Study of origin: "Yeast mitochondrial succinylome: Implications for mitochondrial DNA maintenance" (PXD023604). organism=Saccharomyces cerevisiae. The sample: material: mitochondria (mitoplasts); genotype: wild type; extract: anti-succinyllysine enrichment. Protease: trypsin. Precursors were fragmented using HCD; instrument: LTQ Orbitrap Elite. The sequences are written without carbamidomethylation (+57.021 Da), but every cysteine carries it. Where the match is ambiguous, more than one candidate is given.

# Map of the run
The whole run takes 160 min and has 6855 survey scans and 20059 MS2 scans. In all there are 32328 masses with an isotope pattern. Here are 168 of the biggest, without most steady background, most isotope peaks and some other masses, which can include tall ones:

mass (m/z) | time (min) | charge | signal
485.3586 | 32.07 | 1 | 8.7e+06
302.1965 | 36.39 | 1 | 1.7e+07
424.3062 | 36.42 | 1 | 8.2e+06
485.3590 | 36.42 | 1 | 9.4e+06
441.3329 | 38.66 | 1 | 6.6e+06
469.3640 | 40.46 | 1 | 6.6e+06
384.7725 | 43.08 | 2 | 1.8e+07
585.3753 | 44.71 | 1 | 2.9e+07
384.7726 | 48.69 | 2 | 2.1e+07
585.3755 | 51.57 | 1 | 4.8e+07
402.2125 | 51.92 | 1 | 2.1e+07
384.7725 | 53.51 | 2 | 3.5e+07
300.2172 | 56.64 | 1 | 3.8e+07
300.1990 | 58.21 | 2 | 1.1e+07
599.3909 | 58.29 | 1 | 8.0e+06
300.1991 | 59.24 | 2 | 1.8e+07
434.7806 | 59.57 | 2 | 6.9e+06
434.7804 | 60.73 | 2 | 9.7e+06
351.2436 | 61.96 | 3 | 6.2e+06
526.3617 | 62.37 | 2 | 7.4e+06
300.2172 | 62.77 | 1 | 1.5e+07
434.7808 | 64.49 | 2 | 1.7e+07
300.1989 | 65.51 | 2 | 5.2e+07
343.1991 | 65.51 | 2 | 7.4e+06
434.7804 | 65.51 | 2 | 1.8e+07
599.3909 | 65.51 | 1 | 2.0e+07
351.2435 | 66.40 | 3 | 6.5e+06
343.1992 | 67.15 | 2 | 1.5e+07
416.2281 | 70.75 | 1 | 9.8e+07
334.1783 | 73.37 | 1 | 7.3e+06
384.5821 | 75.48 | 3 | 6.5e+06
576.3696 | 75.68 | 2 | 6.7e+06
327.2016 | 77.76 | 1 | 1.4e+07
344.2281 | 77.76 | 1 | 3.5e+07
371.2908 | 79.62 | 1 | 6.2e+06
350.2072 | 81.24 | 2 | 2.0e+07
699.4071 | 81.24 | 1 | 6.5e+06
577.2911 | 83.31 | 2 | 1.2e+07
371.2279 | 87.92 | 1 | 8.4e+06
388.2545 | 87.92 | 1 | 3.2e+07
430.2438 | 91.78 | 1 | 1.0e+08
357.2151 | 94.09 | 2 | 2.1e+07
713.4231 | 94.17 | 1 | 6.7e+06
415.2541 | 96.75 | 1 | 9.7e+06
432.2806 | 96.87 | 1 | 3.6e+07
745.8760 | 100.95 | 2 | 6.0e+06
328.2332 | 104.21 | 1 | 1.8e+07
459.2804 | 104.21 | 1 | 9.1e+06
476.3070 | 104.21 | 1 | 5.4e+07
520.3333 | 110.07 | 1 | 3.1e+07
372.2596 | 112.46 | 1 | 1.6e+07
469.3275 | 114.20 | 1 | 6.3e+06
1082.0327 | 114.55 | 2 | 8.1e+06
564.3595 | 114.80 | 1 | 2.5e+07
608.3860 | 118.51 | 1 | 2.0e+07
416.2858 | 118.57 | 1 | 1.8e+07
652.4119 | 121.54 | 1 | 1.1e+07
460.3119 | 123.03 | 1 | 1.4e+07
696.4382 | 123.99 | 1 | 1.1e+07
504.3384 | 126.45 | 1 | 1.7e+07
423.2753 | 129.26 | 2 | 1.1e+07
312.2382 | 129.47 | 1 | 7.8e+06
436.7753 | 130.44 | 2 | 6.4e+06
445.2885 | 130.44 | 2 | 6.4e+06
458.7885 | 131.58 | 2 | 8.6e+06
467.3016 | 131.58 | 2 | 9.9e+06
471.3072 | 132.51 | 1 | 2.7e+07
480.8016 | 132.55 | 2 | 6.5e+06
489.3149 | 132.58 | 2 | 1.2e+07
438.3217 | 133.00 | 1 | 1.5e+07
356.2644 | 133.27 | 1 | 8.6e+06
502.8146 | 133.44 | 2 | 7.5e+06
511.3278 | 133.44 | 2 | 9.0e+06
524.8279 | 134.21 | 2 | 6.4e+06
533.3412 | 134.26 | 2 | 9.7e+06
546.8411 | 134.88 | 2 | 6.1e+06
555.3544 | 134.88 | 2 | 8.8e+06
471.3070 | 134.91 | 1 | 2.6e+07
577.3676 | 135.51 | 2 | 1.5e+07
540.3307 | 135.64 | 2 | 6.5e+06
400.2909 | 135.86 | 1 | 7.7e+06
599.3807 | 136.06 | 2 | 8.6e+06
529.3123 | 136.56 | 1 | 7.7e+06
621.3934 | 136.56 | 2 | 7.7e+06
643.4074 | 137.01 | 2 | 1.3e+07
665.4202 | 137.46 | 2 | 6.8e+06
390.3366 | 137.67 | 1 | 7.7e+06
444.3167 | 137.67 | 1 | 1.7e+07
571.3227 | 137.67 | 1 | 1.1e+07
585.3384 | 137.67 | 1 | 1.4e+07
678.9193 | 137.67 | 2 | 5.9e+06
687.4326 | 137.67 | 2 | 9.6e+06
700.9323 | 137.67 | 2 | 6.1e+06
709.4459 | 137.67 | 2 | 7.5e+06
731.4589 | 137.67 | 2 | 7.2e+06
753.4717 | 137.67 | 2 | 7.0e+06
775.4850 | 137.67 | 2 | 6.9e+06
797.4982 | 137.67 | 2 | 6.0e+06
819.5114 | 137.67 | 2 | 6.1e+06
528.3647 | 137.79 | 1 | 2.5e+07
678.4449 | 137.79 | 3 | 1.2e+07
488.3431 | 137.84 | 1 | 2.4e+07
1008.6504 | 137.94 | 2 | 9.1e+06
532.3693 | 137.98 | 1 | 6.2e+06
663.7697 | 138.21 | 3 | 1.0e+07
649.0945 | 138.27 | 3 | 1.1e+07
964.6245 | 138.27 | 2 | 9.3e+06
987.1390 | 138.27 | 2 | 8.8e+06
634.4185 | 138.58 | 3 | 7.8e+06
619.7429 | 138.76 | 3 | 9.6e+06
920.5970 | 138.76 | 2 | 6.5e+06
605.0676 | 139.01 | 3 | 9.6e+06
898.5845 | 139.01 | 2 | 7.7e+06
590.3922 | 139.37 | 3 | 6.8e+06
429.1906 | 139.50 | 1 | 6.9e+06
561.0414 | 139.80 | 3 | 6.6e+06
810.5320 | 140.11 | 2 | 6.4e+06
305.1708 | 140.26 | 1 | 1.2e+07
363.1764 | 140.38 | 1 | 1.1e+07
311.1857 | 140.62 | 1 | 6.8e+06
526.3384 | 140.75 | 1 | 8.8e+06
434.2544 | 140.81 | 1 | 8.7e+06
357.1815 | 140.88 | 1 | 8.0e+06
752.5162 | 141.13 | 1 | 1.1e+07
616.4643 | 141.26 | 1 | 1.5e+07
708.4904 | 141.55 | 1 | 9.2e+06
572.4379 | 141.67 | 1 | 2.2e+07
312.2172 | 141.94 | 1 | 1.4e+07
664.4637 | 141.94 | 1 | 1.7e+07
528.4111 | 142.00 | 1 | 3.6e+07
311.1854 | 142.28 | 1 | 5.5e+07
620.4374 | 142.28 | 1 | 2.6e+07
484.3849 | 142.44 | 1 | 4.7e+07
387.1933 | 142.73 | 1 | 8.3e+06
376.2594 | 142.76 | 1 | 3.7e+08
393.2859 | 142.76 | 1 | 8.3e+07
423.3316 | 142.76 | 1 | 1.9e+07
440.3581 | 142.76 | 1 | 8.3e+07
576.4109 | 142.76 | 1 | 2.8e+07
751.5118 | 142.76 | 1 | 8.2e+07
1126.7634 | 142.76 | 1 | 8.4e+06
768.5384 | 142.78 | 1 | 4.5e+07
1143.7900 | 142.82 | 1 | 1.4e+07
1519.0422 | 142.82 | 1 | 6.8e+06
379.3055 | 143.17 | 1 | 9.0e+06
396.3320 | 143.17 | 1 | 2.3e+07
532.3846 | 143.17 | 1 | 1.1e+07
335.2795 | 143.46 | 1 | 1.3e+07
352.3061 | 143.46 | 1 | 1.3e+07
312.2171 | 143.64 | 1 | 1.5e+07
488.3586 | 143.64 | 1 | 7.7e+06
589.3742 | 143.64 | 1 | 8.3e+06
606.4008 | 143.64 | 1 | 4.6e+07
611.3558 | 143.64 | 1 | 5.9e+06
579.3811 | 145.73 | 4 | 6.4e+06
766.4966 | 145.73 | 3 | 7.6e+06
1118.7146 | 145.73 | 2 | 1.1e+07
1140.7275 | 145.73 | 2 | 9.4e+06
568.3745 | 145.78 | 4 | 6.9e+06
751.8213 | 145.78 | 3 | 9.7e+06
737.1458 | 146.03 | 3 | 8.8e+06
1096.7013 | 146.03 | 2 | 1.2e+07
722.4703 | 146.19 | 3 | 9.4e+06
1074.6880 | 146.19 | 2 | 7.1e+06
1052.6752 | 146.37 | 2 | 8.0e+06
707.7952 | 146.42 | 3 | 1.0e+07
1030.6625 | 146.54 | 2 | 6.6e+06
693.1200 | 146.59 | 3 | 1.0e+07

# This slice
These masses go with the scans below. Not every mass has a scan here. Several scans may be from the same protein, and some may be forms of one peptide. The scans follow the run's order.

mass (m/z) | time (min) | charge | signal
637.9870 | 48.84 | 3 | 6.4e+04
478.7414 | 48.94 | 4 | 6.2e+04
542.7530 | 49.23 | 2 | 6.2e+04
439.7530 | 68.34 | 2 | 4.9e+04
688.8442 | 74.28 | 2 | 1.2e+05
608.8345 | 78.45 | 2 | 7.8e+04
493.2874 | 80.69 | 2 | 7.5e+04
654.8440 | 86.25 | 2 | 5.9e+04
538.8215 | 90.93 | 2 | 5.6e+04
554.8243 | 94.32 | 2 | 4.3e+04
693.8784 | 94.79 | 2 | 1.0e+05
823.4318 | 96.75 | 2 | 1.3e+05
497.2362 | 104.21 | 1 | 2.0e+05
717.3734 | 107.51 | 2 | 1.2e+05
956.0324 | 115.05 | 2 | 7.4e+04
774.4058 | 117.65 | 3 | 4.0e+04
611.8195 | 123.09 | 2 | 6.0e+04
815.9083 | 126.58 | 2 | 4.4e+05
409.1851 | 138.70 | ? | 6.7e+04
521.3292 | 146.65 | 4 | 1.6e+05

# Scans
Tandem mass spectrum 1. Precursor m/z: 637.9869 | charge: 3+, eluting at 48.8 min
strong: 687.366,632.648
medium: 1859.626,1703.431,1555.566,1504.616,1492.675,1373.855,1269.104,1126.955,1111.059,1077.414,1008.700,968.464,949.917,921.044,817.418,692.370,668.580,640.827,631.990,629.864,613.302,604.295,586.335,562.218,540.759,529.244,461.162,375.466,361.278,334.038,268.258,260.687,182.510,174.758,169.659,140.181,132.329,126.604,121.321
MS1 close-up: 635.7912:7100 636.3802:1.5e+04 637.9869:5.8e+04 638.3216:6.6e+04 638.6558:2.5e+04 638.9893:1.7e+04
Leading candidate: K[Succinyl]YHPDINKEPDAEKK
Reliability: tentative, 60%
Alternative assignments: -
Source protein: DnaJ homolog 1, mitochondrial (MDJ1, P35191), if the peptide is right
Explained peaks:
mz,ion
687.37,y6+
631.99,precursor-H2O+++
692.37,y12++
968.46,b7+
613.30,b9++
604.30,b9-H2O++
529.24,b3+
586.34,y10++

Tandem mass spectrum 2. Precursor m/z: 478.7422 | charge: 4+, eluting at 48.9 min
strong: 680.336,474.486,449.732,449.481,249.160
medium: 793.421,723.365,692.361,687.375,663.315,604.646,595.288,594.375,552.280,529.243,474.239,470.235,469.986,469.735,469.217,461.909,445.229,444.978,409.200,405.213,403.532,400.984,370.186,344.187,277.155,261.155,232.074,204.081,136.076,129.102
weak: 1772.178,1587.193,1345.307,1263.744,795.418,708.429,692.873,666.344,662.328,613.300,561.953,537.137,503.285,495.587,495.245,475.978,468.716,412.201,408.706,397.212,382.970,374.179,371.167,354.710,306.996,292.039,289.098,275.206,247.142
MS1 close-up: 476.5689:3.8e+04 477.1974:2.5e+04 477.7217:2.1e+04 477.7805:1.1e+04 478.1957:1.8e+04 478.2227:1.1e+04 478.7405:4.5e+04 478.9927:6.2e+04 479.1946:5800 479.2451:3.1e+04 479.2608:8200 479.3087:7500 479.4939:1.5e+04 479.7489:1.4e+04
Leading candidate: K[Succinyl]YHPDINKEPDAEKK
Reliability: good, 90%
Alternative assignments: -
Source protein: DnaJ homolog 1, mitochondrial (MDJ1, P35191)
Explained peaks:
mz,ion
474.49,precursor-NH3++++
461.91,y12+++
474.24,precursor-H2O++++
344.19,y6++
136.08,immonium Y
687.38,y6+
129.10,y1-H2O+
529.24,b3+
692.36,y12++
409.20,b9+++
371.17,b5++
561.95,y14+++
613.30,b9++
275.21,y2+
408.71,y7++

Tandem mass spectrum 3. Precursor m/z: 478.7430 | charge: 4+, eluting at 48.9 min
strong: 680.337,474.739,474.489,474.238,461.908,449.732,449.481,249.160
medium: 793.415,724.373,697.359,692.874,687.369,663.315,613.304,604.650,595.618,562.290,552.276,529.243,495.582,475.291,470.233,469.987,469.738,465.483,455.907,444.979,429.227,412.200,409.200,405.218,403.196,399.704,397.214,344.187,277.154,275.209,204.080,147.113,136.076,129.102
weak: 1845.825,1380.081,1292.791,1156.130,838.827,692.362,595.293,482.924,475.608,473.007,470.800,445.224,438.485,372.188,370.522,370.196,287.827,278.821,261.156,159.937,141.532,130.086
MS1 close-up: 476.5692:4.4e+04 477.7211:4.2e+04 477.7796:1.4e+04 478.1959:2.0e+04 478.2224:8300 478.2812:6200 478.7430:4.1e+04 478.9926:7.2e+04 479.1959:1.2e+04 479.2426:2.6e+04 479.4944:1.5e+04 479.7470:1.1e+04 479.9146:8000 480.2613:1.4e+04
The same precursor as scan 2 and at about the same time. Shared peaks include scan 2's b3+, b9++, b9+++, y2+, y6+, y6++, y12++ and y12+++.
Leading candidate: K[Succinyl]YHPDINKEPDAEKK
Reliability: fair, 80%
Alternative assignments: KYHPDINK[Succinyl]EPDAEKK (speculative, 10%)
Source protein: DnaJ homolog 1, mitochondrial (MDJ1, P35191)
Explained peaks (top candidate):
mz,ion
474.74,precursor-NH3++++ 13C
461.91,y12+++
474.49,precursor-NH3++++
474.24,precursor-H2O++++
687.37,y6+
344.19,y6++
136.08,immonium Y
529.24,b3+
129.10,y1-H2O+
613.30,b9++
409.20,b9+++
275.21,y2+
475.29,y4+
147.11,y1+
399.70,y7-H2O++
130.09,y1-NH3+
372.19,NKE internal
692.36,y12++

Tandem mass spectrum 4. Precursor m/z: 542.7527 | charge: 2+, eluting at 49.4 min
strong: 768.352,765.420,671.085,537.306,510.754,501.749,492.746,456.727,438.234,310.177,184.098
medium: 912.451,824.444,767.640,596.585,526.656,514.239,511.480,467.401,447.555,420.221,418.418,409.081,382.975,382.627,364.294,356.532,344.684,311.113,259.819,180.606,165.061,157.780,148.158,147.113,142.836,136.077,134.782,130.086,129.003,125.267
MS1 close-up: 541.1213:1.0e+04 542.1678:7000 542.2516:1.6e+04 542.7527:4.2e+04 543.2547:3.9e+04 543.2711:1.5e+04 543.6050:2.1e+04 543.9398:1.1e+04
Leading candidate: GDM[Oxidation]K[Succinyl]VQYK
Reliability: firm, 99%
Alternative assignments: -
Source protein: DnaJ homolog 1, mitochondrial (MDJ1, P35191)
Explained peaks:
mz,ion
537.31,y4+
438.23,y3+
310.18,y2+
765.42,y5+
510.75,precursor-CH4SO++
456.73,y6++
514.24,y7++
912.45,y6+
147.11,y1+
136.08,immonium Y
130.09,y1-NH3+

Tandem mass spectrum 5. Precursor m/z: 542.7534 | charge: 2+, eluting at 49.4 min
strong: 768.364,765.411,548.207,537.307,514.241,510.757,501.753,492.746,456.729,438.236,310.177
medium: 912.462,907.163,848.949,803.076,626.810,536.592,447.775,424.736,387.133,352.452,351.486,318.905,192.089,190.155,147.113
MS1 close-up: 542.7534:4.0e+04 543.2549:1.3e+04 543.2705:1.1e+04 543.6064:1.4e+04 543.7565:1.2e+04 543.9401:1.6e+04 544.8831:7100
The same precursor as scan 4 and at about the same time. The peaks in common include that scan's y1+, y2+, y3+, y4+, y5+, y6+, y6++ and y7++.
Leading candidate: GDM[Oxidation]K[Succinyl]VQYK
Reliability: firm, 99%
Alternative assignments: -
Source protein: DnaJ homolog 1, mitochondrial (MDJ1, P35191)
Explained peaks:
mz,ion
765.41,y5+
510.76,precursor-CH4SO++
310.18,y2+
456.73,y6++
438.24,y3+
537.31,y4+
514.24,y7++
548.21,b4+
912.46,y6+
147.11,y1+

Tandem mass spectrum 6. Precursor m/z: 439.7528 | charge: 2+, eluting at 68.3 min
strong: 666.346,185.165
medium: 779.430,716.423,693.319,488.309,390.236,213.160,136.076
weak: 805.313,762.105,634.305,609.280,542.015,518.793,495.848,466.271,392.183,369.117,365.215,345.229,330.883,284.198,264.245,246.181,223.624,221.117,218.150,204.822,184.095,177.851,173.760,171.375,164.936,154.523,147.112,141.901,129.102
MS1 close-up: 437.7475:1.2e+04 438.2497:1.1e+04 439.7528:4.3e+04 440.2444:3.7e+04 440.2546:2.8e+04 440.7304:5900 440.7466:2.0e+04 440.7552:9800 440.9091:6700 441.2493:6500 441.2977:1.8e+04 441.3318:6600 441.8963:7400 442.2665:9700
Leading candidate: VIAETFAK
Reliability: firm, 99%
Alternative assignments: -
Source protein: Oxalate--CoA ligase (PCS60, P38137)
Explained peaks:
mz,ion
666.35,y6+
185.17,a2+
779.43,y7+
213.16,b2+
129.10,y1-H2O+
147.11,y1+
284.20,b3+
218.15,y2+
365.22,y3+
466.27,y4+

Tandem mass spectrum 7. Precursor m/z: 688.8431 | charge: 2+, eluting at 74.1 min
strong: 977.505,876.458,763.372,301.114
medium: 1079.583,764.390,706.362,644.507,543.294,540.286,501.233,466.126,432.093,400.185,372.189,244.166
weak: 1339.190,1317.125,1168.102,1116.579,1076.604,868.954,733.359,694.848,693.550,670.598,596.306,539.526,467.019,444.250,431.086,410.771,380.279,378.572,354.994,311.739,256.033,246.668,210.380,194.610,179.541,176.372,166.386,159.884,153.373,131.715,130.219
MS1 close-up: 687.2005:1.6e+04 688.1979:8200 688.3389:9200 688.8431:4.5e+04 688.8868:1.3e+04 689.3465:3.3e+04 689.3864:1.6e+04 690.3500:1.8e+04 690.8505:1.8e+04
Leading candidate: GENVTLGYANNPK
Reliability: firm, 99%
Alternative assignments: -
Source protein: Oxalate--CoA ligase (PCS60, P38137)
Explained peaks:
mz,ion
763.37,y7+
977.51,y9+
876.46,y8+
301.11,b3+
372.19,a4+
400.19,b4+
706.36,y6+
543.29,y5+
501.23,b5+
244.17,y2+
596.31,b6-H2O+

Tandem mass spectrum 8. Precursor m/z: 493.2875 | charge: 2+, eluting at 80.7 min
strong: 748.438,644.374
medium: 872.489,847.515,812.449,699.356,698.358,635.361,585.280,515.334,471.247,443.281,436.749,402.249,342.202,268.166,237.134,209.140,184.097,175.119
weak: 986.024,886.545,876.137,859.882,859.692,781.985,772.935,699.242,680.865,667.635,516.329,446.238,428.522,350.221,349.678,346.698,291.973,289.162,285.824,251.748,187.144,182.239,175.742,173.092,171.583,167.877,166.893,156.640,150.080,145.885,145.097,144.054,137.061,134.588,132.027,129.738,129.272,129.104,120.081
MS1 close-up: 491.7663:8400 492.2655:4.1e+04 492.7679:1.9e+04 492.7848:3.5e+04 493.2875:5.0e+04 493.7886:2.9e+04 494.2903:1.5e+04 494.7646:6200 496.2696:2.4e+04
Leading candidate: IK[Succinyl]ELINR
Reliability: firm, 99%
Alternative assignments: -
Source protein: Oxalate--CoA ligase (PCS60, P38137) (or a close relative)
Explained peaks:
mz,ion
644.37,y5+
872.49,y6+
342.20,b2+
471.25,b3+
515.33,y4+
436.75,y6++
402.25,y3+
175.12,y1+
289.16,y2+

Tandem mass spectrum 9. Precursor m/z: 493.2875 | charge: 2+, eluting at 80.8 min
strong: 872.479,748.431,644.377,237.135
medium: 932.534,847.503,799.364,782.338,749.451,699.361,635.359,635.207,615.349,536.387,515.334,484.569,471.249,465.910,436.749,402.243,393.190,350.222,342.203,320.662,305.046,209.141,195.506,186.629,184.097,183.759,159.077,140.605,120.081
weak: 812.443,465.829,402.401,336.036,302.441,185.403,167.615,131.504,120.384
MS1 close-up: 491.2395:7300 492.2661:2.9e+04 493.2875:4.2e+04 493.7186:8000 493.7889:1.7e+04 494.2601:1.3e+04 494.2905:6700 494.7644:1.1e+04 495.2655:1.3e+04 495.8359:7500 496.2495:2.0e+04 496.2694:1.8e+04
Same precursor as scan 8 and at about the same time. Shared peaks include that scan's b2+, b3+, y3+, y4+, y5+, y6+ and y6++.
Leading candidate: IK[Succinyl]ELINR
Reliability: good, 95%
Alternative assignments: -
Source protein: Oxalate--CoA ligase (PCS60, P38137) (or a close relative)
Explained peaks:
mz,ion
644.38,y5+
872.48,y6+
342.20,b2+
436.75,y6++
471.25,b3+
515.33,y4+
402.24,y3+

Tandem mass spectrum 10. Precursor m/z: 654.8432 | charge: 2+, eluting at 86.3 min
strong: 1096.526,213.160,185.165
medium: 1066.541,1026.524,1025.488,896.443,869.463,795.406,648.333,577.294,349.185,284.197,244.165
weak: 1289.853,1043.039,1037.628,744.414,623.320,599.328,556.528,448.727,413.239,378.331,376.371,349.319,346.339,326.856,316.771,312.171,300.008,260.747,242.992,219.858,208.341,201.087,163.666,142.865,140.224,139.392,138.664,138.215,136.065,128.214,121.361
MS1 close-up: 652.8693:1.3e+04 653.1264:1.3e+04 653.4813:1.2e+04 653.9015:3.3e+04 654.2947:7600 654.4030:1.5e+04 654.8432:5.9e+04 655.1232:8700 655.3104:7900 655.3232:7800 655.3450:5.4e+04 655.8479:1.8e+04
Relative to scan 6, the neutral mass is about 430.18 Da heavier. Recurring here: scan 6's b2+ and b3+. Moved by the same mass: that scan's y1+ to 577.29 (y4+ here), y2+ to 648.33 (y5+ here), y3+ to 795.41 (y6+ here), y4+ to 896.44 (y7+ here), y6+ to 1096.53 (y9+ here).
Leading candidate: VIAETFAK[Succinyl]SSR
Reliability: firm, 99%
Alternative assignments: -
Source protein: Oxalate--CoA ligase (PCS60, P38137)
Explained peaks:
mz,ion
1096.53,y9+
185.17,a2+
213.16,b2+
896.44,y7+
1025.49,y8+
648.33,y5+
795.41,y6+
284.20,b3+
577.29,y4+
349.19,y3+
448.73,y7++
413.24,b4+
201.09,AE internal

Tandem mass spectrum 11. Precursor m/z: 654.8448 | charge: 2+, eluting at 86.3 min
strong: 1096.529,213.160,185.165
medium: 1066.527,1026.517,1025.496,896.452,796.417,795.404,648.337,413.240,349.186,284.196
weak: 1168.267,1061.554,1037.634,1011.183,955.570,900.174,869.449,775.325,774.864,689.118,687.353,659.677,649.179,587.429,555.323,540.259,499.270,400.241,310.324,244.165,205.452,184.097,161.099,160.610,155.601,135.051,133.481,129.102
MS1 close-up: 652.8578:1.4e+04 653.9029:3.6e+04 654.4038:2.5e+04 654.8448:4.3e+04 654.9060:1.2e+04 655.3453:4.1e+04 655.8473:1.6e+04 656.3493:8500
The same precursor as scan 10 and at about the same time. The peaks in common include that scan's b3+, b4+, y3+, y5+, y6+, y7+, y8+ and y9+.
Leading candidate: VIAETFAK[Succinyl]SSR
Reliability: firm, 99%
Alternative assignments: -
Source protein: Oxalate--CoA ligase (PCS60, P38137)
Explained peaks:
mz,ion
1096.53,y9+
185.17,a2+
213.16,b2+
896.45,y7+
1025.50,y8+
648.34,y5+
795.40,y6+
349.19,y3+
284.20,b3+
413.24,b4+
540.26,y9-NH3++

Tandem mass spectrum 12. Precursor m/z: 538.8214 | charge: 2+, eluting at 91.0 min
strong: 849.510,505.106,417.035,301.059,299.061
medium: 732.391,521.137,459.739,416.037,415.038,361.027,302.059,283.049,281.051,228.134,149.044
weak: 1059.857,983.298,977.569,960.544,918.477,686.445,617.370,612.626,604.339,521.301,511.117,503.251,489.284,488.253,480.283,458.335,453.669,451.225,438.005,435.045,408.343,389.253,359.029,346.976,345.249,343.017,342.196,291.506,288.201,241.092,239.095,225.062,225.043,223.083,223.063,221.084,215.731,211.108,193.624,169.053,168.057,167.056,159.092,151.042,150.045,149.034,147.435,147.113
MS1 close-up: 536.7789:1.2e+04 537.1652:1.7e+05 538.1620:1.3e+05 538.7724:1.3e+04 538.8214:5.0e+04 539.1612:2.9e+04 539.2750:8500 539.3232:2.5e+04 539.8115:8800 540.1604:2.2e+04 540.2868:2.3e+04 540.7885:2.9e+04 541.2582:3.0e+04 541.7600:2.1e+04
Leading candidate: VQYK[Succinyl]IVVK
Reliability: firm, 99%
Alternative assignments: -
Source protein: DnaJ homolog 1, mitochondrial (MDJ1, P35191)
Explained peaks:
mz,ion
849.51,y6+
228.13,b2+
732.39,b5+
977.57,y7+
211.11,b2-NH3+
489.28,y7++
686.45,y5+
147.11,y1+
960.54,y7-NH3+
345.25,y3+
458.34,y4+

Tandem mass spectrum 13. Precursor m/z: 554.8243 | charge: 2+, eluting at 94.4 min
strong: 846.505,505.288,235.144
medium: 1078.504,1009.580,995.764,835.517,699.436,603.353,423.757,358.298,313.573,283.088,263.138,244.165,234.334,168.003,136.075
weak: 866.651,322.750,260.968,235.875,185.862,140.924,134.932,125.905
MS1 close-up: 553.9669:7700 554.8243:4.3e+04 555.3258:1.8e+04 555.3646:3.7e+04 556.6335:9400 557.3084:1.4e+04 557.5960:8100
Leading candidate: VYFVDKLPK
Reliability: firm, 98%
Alternative assignments: -
Source protein: Oxalate--CoA ligase (PCS60, P38137)
Explained peaks:
mz,ion
846.51,y7+
235.14,a2+
505.29,y8++
263.14,b2+
699.44,y6+
136.08,immonium Y
423.76,y7++
244.17,y2+

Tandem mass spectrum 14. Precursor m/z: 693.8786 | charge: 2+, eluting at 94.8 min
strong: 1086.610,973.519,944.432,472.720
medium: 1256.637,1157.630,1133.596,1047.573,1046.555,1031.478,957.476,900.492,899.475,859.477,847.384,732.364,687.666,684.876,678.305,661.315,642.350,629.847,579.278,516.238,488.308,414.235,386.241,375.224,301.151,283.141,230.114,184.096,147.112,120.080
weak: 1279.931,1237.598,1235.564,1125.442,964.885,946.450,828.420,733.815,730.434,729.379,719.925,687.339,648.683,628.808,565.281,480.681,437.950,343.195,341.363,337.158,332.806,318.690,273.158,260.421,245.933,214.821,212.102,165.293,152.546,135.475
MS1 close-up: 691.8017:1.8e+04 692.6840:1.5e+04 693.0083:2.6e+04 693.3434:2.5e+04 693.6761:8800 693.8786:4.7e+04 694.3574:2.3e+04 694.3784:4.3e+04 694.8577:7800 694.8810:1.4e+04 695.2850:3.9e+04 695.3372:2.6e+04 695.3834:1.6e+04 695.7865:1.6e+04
Leading candidate: AGTAINEEILK[Succinyl]K
Reliability: good, 90%
Alternative assignments: -
Source protein: DnaJ homolog 1, mitochondrial (MDJ1, P35191)
Explained peaks:
mz,ion
973.52,y7+
1086.61,y8+
684.88,precursor-H2O++
301.15,b4+
283.14,b4-H2O+
386.24,a5+
147.11,y1+
859.48,y6+
414.24,b5+
488.31,y3+
230.11,b3+
1157.63,y9+
375.22,y2+
629.85,y10++
212.10,b3-H2O+
730.43,y5+
343.20,GTAI internal
273.16,a4+

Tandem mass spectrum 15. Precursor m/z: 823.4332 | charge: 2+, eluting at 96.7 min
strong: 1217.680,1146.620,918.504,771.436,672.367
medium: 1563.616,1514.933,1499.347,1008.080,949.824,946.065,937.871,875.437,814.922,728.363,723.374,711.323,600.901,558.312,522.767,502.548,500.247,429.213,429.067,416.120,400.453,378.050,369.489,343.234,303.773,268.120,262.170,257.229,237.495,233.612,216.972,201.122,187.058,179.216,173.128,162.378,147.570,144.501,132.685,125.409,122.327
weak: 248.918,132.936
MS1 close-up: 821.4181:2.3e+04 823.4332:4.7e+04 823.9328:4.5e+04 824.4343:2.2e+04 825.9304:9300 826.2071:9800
Leading candidate: SLNNAK[Succinyl]FVNTNPVK
Reliability: firm, 99%
Alternative assignments: -
Source protein: Oxalate--CoA ligase (PCS60, P38137)
Explained peaks:
mz,ion
918.50,y8+
1146.62,y9+
771.44,y7+
672.37,y6+
500.25,b5+
814.92,precursor-NH3++
343.23,y3+
723.37,y12++
429.21,b4+
173.13,a2+
728.36,b6+
201.12,b2+

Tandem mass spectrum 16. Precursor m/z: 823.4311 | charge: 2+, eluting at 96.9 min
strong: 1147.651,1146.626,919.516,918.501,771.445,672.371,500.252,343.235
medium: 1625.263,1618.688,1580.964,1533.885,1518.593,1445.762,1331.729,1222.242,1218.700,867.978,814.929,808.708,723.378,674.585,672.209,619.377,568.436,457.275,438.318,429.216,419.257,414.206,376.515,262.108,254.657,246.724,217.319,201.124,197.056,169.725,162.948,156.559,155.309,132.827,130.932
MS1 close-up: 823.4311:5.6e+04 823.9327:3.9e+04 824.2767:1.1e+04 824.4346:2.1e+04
Same precursor as scan 15 and at about the same time. Shared peaks include scan 15's b4+, b5+, y3+, y6+, y7+, y8+, y9+ and y12++.
Leading candidate: SLNNAK[Succinyl]FVNTNPVK
Reliability: firm, 99%
Alternative assignments: -
Source protein: Oxalate--CoA ligase (PCS60, P38137)
Explained peaks:
mz,ion
918.50,y8+
1146.63,y9+
672.37,y6+
771.45,y7+
500.25,b5+
343.24,y3+
1331.73,y11+
814.93,precursor-NH3++
723.38,y12++
1445.76,y12+
429.22,b4+
457.28,y4+
201.12,b2+

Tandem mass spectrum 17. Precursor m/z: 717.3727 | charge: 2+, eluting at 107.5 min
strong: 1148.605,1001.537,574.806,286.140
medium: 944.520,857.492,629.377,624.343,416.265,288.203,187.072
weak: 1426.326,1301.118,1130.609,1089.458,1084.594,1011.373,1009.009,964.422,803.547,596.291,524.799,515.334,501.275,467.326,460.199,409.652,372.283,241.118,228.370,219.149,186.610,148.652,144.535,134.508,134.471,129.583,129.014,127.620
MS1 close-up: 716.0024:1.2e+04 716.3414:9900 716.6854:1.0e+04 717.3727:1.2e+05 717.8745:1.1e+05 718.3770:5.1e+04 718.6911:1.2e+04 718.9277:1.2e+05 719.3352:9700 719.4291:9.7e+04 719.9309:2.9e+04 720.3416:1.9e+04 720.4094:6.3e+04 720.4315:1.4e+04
Leading candidate: DAVFGSK[Succinyl]NVQLR
Reliability: firm, 99%
Alternative assignments: -
Source protein: DnaJ homolog 1, mitochondrial (MDJ1, P35191)
Explained peaks:
mz,ion
1001.54,y8+
1148.61,y9+
574.81,y9++
286.14,b3+
187.07,b2+
944.52,y7+
624.34,y10++
416.27,y3+
629.38,y5+
857.49,y6+
288.20,y2+
515.33,y4+
1130.61,y9-H2O+
501.28,y8++

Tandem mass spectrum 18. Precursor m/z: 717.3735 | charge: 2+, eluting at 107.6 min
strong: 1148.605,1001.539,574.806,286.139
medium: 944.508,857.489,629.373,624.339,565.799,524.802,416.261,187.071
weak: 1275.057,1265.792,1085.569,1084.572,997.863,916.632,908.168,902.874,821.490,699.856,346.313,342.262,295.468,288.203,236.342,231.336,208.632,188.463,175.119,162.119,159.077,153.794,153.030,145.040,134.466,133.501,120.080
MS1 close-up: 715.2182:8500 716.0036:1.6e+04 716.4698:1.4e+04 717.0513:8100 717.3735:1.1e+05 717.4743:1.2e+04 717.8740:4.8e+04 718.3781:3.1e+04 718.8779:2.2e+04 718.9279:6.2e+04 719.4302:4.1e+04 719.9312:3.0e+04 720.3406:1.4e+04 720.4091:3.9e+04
Same precursor as scan 17 and at about the same time. Recurring here: scan 17's y3+, y5+, y6+, y7+, y8+, y9+, y9++ and y10++.
Leading candidate: DAVFGSK[Succinyl]NVQLR
Reliability: firm, 99%
Alternative assignments: -
Source protein: DnaJ homolog 1, mitochondrial (MDJ1, P35191)
Explained peaks:
mz,ion
1001.54,y8+
574.81,y9++
1148.61,y9+
286.14,b3+
187.07,b2+
629.37,y5+
944.51,y7+
416.26,y3+
624.34,y10++
857.49,y6+
565.80,y9-H2O++
175.12,y1+
288.20,y2+
159.08,a2+
120.08,immonium F

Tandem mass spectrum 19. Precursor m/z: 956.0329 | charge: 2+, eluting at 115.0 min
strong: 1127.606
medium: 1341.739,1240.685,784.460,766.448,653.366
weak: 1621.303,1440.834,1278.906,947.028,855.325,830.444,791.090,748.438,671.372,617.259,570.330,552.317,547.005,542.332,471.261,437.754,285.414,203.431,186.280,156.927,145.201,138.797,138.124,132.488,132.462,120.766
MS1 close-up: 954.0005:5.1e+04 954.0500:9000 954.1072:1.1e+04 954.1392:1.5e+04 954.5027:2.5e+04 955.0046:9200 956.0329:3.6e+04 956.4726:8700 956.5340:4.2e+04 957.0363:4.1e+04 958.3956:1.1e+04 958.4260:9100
Leading candidate: AALGGTVTIPTVEGQK[Succinyl]IR
Reliability: tentative, 40%
Alternative assignments: -
Source protein: DnaJ homolog 1, mitochondrial (MDJ1, P35191), if the peptide is right
Explained peaks:
mz,ion
1127.61,y9+
1341.74,y11+
653.37,b8-H2O+
784.46,b9+
766.45,b9-H2O+
1240.69,y10+
1440.83,y12+
570.33,b7+
671.37,b8+
552.32,b7-H2O+
830.44,y6+
471.26,b6+
947.03,precursor-H2O++
542.33,a7+

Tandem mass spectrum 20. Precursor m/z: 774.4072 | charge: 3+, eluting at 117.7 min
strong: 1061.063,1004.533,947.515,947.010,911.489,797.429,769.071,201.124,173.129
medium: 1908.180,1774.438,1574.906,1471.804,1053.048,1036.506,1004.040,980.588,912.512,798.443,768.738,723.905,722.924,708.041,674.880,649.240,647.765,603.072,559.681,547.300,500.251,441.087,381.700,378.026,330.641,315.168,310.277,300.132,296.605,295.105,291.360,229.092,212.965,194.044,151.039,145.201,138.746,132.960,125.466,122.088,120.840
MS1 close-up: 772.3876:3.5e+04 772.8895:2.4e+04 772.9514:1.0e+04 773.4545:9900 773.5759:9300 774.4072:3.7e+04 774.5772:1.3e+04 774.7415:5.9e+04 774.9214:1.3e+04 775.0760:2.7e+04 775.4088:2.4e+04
Against scan 15, this peptide measures about 675.35 Da heavier. Recurring here: that scan's b2+ and b5+. Moved by the same mass, divided by the ion's charge: that scan's y12++ to 1061.06 (y18++ here).
Leading candidate: SLNNAK[Succinyl]FVNTNPVKFPGFAR
Reliability: good, 90%
Alternative assignments: -
Source protein: Oxalate--CoA ligase (PCS60, P38137)
Explained peaks:
mz,ion
911.49,y15++
797.43,y14++
947.52,y16++ 13C
173.13,a2+
1004.53,y17++ 13C
947.01,y16++
1061.06,y18++
201.12,b2+
769.07,precursor-NH3+++ 13C
1004.04,y17++
723.91,y13++
547.30,y5+
500.25,b5+
768.74,precursor-NH3+++
315.17,b3+
229.09,NN internal
300.13,NNA internal

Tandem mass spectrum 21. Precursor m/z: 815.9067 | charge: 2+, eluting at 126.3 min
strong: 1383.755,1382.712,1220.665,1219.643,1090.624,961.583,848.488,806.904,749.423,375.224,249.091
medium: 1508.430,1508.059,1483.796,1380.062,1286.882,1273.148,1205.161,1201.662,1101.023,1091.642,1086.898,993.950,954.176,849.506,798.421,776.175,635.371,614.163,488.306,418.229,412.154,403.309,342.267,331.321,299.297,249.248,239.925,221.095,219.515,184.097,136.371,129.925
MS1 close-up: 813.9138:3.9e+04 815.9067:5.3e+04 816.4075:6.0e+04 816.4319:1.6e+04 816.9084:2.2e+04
Leading candidate: M[Oxidation]TYEELVNFLK[Succinyl]K
Reliability: tentative, 55%
Alternative assignments: M[Oxidation]TYEELVNFLKK[Succinyl] (tentative, 45%)
Source protein: Oxalate--CoA ligase (PCS60, P38137)
Explained peaks (top candidate):
mz,ion
249.09,b2+
1219.64,y9+
848.49,y6+
1382.71,y10+
749.42,y5+
1090.62,y8+
961.58,y7+
375.22,y2+
806.90,precursor-H2O++
221.10,a2+
412.15,b3+
1483.80,y11+
488.31,y3+
635.37,y4+
1201.66,y9-H2O+

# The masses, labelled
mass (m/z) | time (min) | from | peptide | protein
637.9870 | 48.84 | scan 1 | K[Succinyl]YHPDINKEPDAEKK (uncertain) | MDJ1, if the peptide is right
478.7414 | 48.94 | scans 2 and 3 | K[Succinyl]YHPDINKEPDAEKK | MDJ1
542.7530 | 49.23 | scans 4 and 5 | GDM[Oxidation]K[Succinyl]VQYK | MDJ1
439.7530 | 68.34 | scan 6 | VIAETFAK | PCS60
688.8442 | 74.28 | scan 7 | GENVTLGYANNPK | PCS60
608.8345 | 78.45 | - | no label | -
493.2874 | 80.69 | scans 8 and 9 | IK[Succinyl]ELINR | PCS60 (or a close relative)
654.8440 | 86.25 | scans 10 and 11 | VIAETFAK[Succinyl]SSR | PCS60
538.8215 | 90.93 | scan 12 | VQYK[Succinyl]IVVK | MDJ1
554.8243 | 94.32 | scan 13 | VYFVDKLPK | PCS60
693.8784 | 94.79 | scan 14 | AGTAINEEILK[Succinyl]K | MDJ1
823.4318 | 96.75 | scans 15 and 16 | SLNNAK[Succinyl]FVNTNPVK | PCS60
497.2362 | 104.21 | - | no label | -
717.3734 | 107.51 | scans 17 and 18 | DAVFGSK[Succinyl]NVQLR | MDJ1
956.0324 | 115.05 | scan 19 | AALGGTVTIPTVEGQK[Succinyl]IR (only a guess) | MDJ1, if the peptide is right
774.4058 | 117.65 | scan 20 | SLNNAK[Succinyl]FVNTNPVKFPGFAR | PCS60
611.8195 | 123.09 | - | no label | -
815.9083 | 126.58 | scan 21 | M[Oxidation]TYEELVNFLK[Succinyl]K (site uncertain) | PCS60
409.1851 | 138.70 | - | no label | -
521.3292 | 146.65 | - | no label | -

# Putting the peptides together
- Scans 2, 3, 4, 5, 12, 14, 17 and 18: 5 peptides of DnaJ homolog 1, mitochondrial (MDJ1, P35191). These scans cover residues 87-101, 212-223, 419-430 and 463-474 of its 511 residues. Scans 1 and 19 may belong here too.
- Scans 6, 7, 8, 9, 10, 11, 13, 15, 16, 20 and 21: 8 peptides of Oxalate--CoA ligase (PCS60, P38137). These scans cover residues 168-187, 388-400, 433-439, 488-499, 510-518 and 528-538 of its 543 residues. 1 of the peptides could also come from a close relative.